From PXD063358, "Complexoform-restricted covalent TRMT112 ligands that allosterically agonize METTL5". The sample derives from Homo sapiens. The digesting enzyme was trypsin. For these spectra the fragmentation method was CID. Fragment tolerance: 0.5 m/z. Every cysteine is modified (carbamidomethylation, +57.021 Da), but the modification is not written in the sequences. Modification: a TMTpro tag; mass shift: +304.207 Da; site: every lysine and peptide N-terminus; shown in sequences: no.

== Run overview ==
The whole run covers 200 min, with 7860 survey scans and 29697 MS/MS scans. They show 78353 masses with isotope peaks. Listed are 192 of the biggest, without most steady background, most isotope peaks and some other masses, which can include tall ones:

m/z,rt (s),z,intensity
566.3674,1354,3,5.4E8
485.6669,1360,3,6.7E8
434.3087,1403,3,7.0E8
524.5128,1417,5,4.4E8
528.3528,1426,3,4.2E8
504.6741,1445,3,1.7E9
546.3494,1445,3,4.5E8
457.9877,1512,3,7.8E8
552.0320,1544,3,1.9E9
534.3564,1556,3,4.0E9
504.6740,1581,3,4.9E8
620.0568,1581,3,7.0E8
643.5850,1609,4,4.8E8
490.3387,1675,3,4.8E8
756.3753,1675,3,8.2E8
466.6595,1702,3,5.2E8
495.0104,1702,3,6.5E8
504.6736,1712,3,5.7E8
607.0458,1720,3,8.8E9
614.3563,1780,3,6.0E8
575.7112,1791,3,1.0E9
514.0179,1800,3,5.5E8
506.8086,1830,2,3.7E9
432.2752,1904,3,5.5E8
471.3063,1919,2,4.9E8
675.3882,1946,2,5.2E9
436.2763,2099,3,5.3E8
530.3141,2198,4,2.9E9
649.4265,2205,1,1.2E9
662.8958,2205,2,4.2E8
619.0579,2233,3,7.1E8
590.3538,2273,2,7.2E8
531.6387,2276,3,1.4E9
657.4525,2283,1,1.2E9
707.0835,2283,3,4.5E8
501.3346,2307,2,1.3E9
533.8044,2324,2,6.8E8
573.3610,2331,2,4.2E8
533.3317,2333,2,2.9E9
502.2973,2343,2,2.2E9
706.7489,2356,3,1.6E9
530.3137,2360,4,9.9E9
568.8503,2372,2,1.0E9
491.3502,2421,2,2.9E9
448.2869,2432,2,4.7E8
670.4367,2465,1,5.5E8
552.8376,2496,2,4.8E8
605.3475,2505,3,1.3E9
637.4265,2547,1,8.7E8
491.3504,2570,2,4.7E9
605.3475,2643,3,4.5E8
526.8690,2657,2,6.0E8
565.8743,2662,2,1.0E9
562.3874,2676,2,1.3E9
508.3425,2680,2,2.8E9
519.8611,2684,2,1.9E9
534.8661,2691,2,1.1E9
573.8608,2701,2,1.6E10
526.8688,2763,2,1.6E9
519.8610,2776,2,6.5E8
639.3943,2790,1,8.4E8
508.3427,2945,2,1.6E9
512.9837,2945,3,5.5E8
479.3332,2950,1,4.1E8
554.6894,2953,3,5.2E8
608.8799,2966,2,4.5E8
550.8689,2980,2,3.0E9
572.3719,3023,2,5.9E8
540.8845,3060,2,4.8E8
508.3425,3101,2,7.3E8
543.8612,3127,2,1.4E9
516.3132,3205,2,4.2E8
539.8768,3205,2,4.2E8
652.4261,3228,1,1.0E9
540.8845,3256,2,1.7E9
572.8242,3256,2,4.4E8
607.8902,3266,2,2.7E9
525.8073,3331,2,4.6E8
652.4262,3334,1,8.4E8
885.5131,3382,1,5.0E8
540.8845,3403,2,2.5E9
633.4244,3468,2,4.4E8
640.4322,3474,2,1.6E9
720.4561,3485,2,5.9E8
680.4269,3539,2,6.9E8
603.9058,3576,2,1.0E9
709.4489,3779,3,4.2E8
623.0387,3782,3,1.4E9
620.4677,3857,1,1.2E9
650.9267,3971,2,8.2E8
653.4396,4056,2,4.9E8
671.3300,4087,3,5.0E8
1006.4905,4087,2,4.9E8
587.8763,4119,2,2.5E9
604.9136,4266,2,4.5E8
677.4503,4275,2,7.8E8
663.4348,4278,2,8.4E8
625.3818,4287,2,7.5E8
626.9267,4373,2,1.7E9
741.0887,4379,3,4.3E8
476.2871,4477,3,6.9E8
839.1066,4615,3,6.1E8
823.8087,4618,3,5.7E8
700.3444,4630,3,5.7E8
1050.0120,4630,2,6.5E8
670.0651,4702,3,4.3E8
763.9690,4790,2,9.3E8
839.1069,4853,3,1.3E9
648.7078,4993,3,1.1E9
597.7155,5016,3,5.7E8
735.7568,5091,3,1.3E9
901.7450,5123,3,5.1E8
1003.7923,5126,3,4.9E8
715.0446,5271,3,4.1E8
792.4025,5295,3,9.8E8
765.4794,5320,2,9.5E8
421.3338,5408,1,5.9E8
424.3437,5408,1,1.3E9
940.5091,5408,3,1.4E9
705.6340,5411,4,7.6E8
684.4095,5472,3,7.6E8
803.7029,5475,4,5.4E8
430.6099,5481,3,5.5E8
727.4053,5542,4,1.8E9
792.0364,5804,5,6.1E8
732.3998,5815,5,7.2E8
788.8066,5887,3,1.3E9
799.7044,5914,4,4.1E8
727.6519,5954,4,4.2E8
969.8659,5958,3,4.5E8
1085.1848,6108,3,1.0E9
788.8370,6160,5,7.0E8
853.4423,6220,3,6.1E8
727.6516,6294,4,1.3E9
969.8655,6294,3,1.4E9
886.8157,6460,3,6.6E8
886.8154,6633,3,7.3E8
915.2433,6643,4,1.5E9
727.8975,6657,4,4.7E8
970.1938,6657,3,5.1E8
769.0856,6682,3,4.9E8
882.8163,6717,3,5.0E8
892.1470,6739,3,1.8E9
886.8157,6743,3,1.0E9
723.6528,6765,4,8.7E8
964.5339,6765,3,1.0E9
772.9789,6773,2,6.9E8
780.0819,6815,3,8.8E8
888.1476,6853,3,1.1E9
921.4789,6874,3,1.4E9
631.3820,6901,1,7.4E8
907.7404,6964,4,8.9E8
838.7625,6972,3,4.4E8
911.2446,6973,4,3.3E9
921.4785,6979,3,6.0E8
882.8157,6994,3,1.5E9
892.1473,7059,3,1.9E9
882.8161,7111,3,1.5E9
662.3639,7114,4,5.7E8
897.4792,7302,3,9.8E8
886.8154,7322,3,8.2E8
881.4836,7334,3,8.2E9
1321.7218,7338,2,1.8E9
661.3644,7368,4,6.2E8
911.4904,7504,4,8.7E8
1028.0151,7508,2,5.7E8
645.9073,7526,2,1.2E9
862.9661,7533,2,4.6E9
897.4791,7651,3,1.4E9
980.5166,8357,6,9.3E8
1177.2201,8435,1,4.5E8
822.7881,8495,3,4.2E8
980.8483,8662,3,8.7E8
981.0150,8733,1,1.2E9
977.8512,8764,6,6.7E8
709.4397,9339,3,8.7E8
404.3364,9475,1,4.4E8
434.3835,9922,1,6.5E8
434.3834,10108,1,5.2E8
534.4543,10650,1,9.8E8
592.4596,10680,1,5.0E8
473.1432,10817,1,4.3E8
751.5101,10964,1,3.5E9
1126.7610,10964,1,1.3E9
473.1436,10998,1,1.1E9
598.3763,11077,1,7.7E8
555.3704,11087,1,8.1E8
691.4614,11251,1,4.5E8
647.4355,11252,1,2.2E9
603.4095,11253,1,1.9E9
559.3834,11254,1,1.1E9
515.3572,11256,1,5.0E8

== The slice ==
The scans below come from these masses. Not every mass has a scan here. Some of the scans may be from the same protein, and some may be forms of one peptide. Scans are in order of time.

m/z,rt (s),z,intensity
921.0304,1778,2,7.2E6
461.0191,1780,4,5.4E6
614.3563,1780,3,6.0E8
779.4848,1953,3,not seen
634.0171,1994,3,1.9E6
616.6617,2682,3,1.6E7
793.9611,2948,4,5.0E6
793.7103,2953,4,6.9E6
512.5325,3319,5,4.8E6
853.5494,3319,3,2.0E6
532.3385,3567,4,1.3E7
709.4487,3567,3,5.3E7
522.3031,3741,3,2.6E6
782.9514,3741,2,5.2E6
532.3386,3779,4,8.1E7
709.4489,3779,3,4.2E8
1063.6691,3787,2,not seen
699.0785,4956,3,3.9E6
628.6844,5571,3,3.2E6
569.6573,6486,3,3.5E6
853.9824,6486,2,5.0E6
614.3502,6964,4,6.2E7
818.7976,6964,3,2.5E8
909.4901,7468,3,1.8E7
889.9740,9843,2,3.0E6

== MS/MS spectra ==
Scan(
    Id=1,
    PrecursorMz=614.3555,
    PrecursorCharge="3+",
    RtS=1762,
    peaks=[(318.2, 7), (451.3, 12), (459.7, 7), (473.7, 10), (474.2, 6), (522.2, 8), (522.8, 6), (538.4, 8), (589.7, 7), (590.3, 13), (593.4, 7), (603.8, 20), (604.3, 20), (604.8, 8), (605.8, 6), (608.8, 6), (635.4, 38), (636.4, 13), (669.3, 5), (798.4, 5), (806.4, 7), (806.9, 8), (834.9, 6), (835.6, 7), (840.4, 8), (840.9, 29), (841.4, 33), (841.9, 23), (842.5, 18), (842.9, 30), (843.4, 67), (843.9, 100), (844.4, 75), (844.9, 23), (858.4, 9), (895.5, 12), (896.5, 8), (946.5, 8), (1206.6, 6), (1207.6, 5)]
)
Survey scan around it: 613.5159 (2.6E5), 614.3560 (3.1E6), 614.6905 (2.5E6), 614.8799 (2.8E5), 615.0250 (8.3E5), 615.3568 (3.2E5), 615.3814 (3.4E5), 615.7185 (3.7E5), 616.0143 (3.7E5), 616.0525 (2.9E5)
Best match: RPQPYPYPSK
How sure: 0.99
Ion assignments: y1 +K at 451.3 | y2 +S at 538.4 | y3 +P at 635.4 | y3(2+) at 318.2 | y4 +Y at 798.4 | y5 +P at 895.5 | b5 at 946.5 | b5(2+) at 473.7 | b6(2+) +P at 522.2 | b7 +Y at 1206.6 | b7(2+) at 603.8 | b3-NH3 at 669.3 | y3 13C at 636.4 | y5 13C at 896.5 | b7 13C at 1207.6

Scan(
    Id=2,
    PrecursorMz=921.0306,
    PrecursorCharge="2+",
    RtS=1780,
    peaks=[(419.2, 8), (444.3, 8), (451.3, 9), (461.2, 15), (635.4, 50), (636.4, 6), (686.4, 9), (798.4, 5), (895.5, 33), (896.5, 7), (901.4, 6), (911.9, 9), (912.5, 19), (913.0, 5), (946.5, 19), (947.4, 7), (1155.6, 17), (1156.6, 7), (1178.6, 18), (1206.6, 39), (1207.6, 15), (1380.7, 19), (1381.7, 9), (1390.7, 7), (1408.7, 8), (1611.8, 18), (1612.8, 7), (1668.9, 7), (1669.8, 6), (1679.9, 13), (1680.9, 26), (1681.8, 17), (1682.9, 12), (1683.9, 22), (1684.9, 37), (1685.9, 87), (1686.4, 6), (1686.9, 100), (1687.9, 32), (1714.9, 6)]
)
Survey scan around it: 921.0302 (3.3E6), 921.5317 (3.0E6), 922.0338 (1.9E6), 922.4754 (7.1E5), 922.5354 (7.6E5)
Same neutral mass as scan 1, in a different charge state and at about the same time. Recurring here: that scan's b5, b7, y1, y3, y4 and y5.
Best match: RPQPYPYPSK
How sure: 0.99
Ion assignments: y1 +K at 451.3 | y3 +PS at 635.4 | y4 +Y at 798.4 | y5 +P at 895.5 | y7 +PY at 1155.6 | y9 +PQ at 1380.7 | b1 +R at 461.2 | b3 +PQ at 686.4 | b5 +PY at 946.5 | b7 +PY at 1206.6 | b9 +PS at 1390.7 | a7 at 1178.6 | precursor-H2O(2+) at 911.9 | y3 13C at 636.4 | y5 13C at 896.5 | b5 13C at 947.4 | y7 13C at 1156.6 | b7 13C at 1207.6 | y9 13C at 1381.7

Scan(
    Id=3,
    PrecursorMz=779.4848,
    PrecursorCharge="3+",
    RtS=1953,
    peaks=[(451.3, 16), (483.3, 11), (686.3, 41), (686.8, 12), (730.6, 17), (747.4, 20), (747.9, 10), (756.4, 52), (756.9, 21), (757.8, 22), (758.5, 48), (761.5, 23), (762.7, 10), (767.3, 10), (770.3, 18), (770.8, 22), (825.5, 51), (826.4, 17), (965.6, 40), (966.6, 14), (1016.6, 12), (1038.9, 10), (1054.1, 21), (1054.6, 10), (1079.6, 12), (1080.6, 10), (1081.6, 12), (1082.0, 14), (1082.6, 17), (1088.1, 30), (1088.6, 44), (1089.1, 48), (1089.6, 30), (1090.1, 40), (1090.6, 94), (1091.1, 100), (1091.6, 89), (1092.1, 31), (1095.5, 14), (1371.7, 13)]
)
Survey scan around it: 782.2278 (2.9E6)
Best match: LKDNKPNYK
How sure: 0.98
Ion assignments: y1 +K at 451.3 | y4 +PNY at 825.5 | y6 +NK at 1371.7 | y6(2+) at 686.3 | b3 +LKD at 965.6 | b3(2+) at 483.3 | b4 +N at 1079.6 | b5(2+) +K at 756.4 | b5-H2O(2+) at 747.4 | y4 13C at 826.4 | b3 13C at 966.6 | b4 13C at 1080.6

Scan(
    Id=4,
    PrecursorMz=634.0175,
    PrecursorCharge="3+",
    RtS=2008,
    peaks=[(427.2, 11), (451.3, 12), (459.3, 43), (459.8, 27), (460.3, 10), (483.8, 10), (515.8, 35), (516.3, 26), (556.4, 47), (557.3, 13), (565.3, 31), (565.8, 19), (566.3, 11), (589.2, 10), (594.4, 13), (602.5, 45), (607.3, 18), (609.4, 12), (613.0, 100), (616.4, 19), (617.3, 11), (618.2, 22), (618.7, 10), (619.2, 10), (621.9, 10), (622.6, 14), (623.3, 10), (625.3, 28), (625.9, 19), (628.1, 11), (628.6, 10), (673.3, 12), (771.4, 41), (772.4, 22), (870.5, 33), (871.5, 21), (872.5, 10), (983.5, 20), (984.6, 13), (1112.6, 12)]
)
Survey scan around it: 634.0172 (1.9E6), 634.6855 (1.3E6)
Best match: M[Oxidation]LSHQLVSQPGLNR
How sure: 0.99
Ion assignments: y4 at 459.3 | y5 +P at 556.4 | y7 +SQ at 771.4 | y8 +V at 870.5 | y9 +L at 983.5 | y11(2+) +HQ at 625.3 | b6(2+) at 515.8 | b7(2+) +V at 565.8 | b9(2+) +SQ at 673.3 | precursor-H2O(3+) at 628.1 | y5 13C at 557.3 | y7 13C at 772.4 | y8 13C at 871.5 | y9 13C at 984.6

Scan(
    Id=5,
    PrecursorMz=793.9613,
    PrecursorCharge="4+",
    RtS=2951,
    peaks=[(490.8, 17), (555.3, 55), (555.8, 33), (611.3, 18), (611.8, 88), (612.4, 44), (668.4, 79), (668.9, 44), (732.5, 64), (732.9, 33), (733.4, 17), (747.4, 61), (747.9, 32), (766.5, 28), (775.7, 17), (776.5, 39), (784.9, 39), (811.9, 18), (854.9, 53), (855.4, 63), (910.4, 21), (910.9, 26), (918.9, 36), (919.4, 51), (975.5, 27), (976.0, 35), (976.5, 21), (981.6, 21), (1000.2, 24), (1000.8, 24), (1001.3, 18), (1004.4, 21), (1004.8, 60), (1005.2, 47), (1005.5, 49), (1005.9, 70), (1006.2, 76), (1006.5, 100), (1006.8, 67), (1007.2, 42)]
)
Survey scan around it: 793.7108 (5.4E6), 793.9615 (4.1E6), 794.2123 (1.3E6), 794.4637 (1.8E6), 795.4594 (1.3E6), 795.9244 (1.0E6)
Best match: KTAAELLQSQGSQAGGSQTLKR with an M+1 precursor
How sure: 0.90
Ion assignments: y12(2+) at 747.4 | y13(2+) +Q at 811.9 | y14(2+) +S at 855.4 | y15(2+) +Q at 919.4 | y16(2+) +L at 975.5 | b4(2+) at 490.8 | b7(2+) +ELL at 668.4 | b8(2+) +Q at 732.5 | b21(3+) at 1000.2

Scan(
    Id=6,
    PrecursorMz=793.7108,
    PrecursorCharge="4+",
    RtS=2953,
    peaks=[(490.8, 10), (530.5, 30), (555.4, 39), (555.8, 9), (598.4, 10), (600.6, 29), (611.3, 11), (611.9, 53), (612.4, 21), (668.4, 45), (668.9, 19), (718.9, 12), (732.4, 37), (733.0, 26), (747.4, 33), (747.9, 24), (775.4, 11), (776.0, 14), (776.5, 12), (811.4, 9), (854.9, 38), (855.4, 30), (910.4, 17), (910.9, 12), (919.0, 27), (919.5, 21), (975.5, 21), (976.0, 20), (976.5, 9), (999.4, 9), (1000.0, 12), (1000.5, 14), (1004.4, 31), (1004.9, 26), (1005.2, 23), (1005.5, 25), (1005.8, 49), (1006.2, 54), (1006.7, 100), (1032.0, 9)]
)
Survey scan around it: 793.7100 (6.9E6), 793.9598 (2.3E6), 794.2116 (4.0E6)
Best match: KTAAELLQSQGSQAGGSQTLKR
How sure: 0.90
Ion assignments: y11(2+) at 718.9 | y12(2+) +G at 747.4 | y13(2+) +Q at 811.4 | y14(2+) +S at 854.9 | y15(2+) +Q at 919.0 | y16(2+) +L at 975.5 | b4(2+) at 490.8 | b5(2+) +E at 555.4 | b7(2+) +LL at 668.4 | b8(2+) +Q at 732.4 | b9(2+) +S at 776.0 | b6(2+) or y9(2+) at 611.9

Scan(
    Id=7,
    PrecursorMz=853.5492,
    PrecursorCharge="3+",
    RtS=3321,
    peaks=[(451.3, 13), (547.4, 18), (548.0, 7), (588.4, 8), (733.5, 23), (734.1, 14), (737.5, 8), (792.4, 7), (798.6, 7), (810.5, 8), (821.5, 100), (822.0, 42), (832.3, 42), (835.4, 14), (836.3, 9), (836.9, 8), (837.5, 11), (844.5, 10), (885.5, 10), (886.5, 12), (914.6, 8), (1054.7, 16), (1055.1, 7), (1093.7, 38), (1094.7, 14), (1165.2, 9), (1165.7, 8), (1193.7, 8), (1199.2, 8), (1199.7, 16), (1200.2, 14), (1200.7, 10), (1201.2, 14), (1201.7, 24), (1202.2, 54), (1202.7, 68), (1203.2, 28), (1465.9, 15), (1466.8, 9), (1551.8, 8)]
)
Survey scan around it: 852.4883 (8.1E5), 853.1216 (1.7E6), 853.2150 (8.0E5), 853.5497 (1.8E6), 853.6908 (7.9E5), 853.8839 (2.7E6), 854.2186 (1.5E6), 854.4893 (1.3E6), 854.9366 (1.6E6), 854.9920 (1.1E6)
Best match: KLLSESAQPLKK
How sure: 0.90
Ion assignments: y1 +K at 451.3 | y4 +PLK at 1093.7 | y4(2+) at 547.4 | y9(2+) at 798.6 | b1 +K at 737.5 | b8 at 1465.9 | b8(2+) at 733.5 | b11(2+) +PLK at 1054.7 | y4 13C at 1094.7 | b8 13C at 1466.8

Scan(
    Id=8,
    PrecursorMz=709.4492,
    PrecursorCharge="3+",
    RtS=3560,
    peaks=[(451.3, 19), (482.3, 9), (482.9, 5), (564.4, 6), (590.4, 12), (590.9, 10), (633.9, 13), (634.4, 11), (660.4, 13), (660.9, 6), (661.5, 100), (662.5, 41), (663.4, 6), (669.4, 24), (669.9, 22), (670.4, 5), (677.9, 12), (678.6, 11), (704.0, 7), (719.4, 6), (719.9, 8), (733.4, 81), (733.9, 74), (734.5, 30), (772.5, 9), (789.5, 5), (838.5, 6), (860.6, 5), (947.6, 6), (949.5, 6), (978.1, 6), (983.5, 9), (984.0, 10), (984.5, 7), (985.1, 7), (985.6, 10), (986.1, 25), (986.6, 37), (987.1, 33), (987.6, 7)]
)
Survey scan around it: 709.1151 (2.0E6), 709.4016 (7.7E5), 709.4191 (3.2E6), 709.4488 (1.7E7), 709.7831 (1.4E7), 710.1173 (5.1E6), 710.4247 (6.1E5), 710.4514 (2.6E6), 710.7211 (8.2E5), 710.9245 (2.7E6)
Compared with scan 7, this peptide measures about 432.30 Da lighter. Recurring here: scan 7's b8(2+) and y1. Shifted by that mass, divided by the ion's charge: that scan's b11(2+) to 838.5 (b10(2+) here), y4 to 661.5 (y3 here).
Best match: KLLSESAQPLK
How sure: 0.99
Ion assignments: y1 +K at 451.3 | y2 +L at 564.4 | y3 +P at 661.5 | y4 +Q at 789.5 | y5 +A at 860.6 | y6 +S at 947.6 | b3(2+) +KLL at 482.3 | b5(2+) +SE at 590.4 | b6(2+) +S at 633.9 | b7(2+) +A at 669.4 | b8(2+) +Q at 733.4 | b10(2+) +PL at 838.5 | y4-NH3 at 772.5 | b7-H2O(2+) at 660.4 | y3 13C at 662.5

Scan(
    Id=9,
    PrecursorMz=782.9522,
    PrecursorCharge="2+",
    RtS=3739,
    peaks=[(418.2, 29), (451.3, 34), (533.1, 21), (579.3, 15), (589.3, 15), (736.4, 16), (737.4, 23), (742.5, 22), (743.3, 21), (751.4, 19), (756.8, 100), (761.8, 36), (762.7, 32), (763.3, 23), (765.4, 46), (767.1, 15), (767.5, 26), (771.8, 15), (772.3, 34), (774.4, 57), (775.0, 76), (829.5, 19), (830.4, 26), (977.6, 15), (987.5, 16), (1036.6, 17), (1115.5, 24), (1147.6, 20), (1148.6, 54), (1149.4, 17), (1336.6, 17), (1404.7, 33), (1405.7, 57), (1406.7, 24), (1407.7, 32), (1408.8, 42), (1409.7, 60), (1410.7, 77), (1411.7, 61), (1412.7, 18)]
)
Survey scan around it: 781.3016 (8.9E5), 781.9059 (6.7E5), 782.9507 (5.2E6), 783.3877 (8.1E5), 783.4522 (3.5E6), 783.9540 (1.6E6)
Best match: LGNFSYQK
How sure: 0.90
Ion assignments: y1 +K at 451.3 | y2 +Q at 579.3 | y3 +Y at 742.5 | y4 +S at 829.5 | y7 +GNF at 1147.6 | b1 +L at 418.2 | b3 +GN at 589.3 | b4 +F at 736.4

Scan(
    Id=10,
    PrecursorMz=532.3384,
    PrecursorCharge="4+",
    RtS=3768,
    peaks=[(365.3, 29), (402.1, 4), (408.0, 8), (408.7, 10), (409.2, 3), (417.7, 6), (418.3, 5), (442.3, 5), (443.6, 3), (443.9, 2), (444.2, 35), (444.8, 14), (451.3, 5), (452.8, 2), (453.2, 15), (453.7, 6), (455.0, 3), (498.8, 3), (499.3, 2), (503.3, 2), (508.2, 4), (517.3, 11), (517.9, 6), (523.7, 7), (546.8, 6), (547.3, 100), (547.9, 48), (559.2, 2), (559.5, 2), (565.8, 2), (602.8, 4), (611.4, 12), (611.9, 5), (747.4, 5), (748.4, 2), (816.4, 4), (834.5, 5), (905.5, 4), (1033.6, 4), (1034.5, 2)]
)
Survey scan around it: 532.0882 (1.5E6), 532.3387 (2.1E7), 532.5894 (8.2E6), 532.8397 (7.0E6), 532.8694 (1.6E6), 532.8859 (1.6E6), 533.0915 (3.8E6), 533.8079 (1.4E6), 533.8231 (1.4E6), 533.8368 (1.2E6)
Relative to scan 7, the neutral mass is about 432.30 Da lighter. Recurring here: scan 7's y1 and y4(2+). Shifted by that mass, divided by the ion's charge: that scan's b8 to 1033.6 (b7 here), b8(2+) to 517.3 (b7(2+) here).
Best match: LLSESAQPLKK
How sure: 0.99
Ion assignments: y1 +K at 451.3 | y2(2+) +K at 442.3 | y4(2+) +PL at 547.3 | y5(2+) +Q at 611.4 | b1 +L at 418.3 | b4 +LSE at 747.4 | b5 +S at 834.5 | b5(2+) at 417.7 | b6 +A at 905.5 | b6(2+) at 453.2 | b7 +Q at 1033.6 | b7(2+) at 517.3 | b5-H2O at 816.4 | b5-H2O(2+) at 408.7 | b6-H2O(2+) at 444.2 | b7-H2O(2+) at 508.2 | a2 at 503.3 | b4 13C at 748.4 | b7 13C at 1034.5

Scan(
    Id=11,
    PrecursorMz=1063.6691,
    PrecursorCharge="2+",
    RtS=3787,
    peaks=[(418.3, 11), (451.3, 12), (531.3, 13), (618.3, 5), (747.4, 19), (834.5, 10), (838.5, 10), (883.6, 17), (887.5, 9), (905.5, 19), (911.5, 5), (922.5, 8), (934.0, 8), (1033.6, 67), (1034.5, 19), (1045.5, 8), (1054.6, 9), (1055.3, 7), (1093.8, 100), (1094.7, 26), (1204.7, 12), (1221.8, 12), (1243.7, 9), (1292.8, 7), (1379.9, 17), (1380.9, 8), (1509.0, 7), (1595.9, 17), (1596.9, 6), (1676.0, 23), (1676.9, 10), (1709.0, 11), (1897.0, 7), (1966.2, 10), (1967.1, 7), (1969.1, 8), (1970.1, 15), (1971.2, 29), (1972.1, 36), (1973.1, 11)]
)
Same neutral mass as scan 10, in a different charge state and at about the same time. Recurring here: that scan's b1, b4, b5, b6, b7 and y1.
Best match: LLSESAQPLKK
How sure: 0.99
Ion assignments: y1 +K at 451.3 | y2 +K at 883.6 | y4 +PL at 1093.8 | y5 +Q at 1221.8 | y6 +A at 1292.8 | y7 +S at 1379.9 | y8 +E at 1509.0 | y9 +S at 1595.9 | y10 +L at 1709.0 | b1 +L at 418.3 | b2 +L at 531.3 | b3 +S at 618.3 | b4 +E at 747.4 | b5 +S at 834.5 | b6 +A at 905.5 | b7 +Q at 1033.6 | b9 +PL at 1243.7 | b10 +K at 1676.0 | b10(2+) at 838.5 | y5-NH3 at 1204.7 | b6-H2O at 887.5 | precursor-H2O(2+) at 1054.6 | b7 13C at 1034.5 | y4 13C at 1094.7 | y7 13C at 1380.9 | y9 13C at 1596.9 | b10 13C at 1676.9

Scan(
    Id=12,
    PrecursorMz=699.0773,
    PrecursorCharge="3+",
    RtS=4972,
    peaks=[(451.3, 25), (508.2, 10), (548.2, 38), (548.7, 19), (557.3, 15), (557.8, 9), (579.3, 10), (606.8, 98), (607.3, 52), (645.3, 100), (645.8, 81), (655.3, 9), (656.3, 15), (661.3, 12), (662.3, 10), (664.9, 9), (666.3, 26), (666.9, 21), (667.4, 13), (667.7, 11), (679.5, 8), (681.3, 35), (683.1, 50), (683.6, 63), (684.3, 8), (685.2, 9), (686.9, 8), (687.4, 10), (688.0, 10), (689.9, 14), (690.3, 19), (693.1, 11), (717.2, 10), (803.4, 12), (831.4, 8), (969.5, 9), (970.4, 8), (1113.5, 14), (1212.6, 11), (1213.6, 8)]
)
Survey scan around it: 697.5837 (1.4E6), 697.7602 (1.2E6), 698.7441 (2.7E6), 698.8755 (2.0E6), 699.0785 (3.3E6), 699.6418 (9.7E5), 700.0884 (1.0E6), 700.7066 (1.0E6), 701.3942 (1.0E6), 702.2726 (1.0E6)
Best match: EVLQGLAYLHSQK with an M+1 precursor
How sure: 0.70
Competing matches: LEDKSSTAFGK, 0.10; other, 0.20
Ion assignments (top candidate): y1 +K at 451.3 | y2 +Q at 579.3 | y3 +S at 666.3 | y4 +H at 803.4 | y9(2+) at 661.3 | b5 at 831.4 | b7(2+) +LA at 508.2 | precursor-H2O(3+) at 693.1

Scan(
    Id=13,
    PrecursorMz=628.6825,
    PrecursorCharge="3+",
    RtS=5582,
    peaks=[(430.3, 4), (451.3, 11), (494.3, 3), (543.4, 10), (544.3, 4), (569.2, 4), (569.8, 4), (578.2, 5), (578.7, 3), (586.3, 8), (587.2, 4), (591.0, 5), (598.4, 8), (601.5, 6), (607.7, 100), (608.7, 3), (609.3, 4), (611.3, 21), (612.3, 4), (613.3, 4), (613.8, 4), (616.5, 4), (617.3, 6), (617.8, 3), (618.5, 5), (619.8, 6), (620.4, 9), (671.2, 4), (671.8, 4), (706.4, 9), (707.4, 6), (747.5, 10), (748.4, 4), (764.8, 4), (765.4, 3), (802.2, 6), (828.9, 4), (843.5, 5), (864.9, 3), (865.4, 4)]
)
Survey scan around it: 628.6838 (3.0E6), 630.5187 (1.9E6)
Best match: LTVEFM[Oxidation]HYIIAAR
How sure: 0.90
Ion assignments: y4 at 430.3 | y5 +I at 543.4 | y6 +Y at 706.4 | y7 +H at 843.5 | b4 at 747.5 | y5 13C at 544.3 | b4 13C at 748.4

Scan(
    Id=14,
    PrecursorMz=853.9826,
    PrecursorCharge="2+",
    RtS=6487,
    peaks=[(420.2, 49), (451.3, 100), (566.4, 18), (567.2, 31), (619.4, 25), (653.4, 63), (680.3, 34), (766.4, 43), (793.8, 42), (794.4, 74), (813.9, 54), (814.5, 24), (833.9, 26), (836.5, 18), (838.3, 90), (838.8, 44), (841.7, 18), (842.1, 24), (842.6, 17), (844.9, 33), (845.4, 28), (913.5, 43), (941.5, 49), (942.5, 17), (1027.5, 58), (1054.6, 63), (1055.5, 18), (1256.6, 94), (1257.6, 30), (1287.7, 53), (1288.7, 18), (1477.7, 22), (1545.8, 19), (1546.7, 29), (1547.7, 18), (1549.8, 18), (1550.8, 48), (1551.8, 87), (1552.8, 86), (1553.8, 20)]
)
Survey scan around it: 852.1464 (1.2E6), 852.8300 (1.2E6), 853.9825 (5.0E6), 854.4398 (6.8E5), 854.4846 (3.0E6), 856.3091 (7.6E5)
Best match: DFINFISDK
How sure: 0.99
Ion assignments: y1 +K at 451.3 | y2 +D at 566.4 | y3 +S at 653.4 | y4 +I at 766.4 | y5 +F at 913.5 | y6 +N at 1027.5 | y8 +FI at 1287.7 | b1 +D at 420.2 | b2 +F at 567.2 | b3 +I at 680.3 | b4 +N at 794.4 | b5 +F at 941.5 | b6 +I at 1054.6 | b8 +SD at 1256.6 | precursor-H2O(2+) at 844.9 | b5 13C at 942.5 | b6 13C at 1055.5 | b8 13C at 1257.6 | y8 13C at 1288.7

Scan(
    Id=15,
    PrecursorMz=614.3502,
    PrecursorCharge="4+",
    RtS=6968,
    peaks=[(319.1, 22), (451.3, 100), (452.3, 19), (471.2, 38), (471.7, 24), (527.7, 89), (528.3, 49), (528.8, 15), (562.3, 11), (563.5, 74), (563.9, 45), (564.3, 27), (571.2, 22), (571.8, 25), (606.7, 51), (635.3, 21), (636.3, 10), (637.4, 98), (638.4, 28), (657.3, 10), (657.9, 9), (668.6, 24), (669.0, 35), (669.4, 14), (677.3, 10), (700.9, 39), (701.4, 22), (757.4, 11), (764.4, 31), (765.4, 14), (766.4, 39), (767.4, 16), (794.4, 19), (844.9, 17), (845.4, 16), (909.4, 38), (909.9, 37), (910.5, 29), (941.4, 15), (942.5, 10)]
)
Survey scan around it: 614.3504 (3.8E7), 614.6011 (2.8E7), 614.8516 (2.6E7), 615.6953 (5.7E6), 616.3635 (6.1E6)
Relative to scan 14, the neutral mass is about 747.42 Da heavier. Shared peaks include that scan's b4, b5 and y1.
Best match: DFINFISDKEWK
How sure: 0.99
Ion assignments: y1 +K at 451.3 | y2 +W at 637.4 | y2(2+) at 319.1 | y3 +E at 766.4 | y6(2+) +SDK at 700.9 | y7(2+) +I at 757.4 | b4 at 794.4 | b5 +F at 941.4 | b6(2+) +I at 527.7 | b7(2+) +S at 571.2 | b9(2+) +DK at 844.9 | b10(2+) +E at 909.4 | b7-H2O(2+) at 562.3 | y1 13C at 452.3 | y2 13C at 638.4 | y3 13C at 767.4 | b5 13C at 942.5

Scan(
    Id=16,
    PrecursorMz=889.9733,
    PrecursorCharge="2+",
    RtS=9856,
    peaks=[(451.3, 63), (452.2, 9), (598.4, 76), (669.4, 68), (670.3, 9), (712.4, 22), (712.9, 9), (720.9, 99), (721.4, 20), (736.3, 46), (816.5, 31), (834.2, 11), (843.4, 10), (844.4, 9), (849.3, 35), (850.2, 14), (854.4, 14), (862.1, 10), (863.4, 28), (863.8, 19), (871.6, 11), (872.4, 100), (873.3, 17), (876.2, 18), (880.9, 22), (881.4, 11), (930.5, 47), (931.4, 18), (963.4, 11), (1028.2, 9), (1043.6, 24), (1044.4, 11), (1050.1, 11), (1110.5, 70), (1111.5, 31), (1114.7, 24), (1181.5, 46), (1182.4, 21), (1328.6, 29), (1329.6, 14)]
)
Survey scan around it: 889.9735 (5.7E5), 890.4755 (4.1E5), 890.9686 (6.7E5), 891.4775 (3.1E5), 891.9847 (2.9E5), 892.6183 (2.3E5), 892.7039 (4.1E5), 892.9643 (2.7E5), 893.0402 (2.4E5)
Best match: no reliable match

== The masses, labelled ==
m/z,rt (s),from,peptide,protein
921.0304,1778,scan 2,RPQPYPYPSK,TMX1
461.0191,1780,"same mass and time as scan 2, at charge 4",RPQPYPYPSK,TMX1
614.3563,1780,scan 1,RPQPYPYPSK,TMX1
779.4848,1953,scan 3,LKDNKPNYK,PES1
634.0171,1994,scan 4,M[Oxidation]LSHQLVSQPGLNR,MAP4K1
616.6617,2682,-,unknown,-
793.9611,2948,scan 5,KTAAELLQSQGSQAGGSQTLKR with an M+1 precursor,SEPTIN6
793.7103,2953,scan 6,KTAAELLQSQGSQAGGSQTLKR,SEPTIN6
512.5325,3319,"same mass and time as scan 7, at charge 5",KLLSESAQPLKK,TMX1
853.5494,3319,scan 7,KLLSESAQPLKK,TMX1
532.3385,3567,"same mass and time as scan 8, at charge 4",KLLSESAQPLK,TMX1
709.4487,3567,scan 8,KLLSESAQPLK,TMX1
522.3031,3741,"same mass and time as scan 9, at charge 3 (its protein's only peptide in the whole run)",LGNFSYQK,PUS7 (rests on one peptide)
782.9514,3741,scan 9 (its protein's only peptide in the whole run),LGNFSYQK,PUS7 (rests on one peptide)
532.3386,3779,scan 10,LLSESAQPLKK,TMX1
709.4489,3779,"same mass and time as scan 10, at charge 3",LLSESAQPLKK,TMX1
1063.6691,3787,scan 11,LLSESAQPLKK,TMX1
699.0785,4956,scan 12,EVLQGLAYLHSQK with an M+1 precursor (uncertain),"MAP4K1, if the peptide is right"
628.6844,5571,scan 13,LTVEFM[Oxidation]HYIIAAR,PES1
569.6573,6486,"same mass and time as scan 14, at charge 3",DFINFISDK,TMX1
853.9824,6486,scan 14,DFINFISDK,TMX1
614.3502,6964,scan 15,DFINFISDKEWK,TMX1
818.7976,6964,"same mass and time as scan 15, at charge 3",DFINFISDKEWK,TMX1
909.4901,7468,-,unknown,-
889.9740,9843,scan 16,unknown,-

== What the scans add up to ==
- Scans 1, 2, 7, 8, 10, 11, 14 and 15: 6 peptides of Thioredoxin-related transmembrane protein 1 (TMX1, Q9H3N1). These scans cover residues 122-133 and 213-234 of its 280 residues.
- Scans 3 and 13: 2 peptides of Pescadillo homolog (PES1, O00541). These scans cover residues 107-115 and 164-176 of its 588 residues.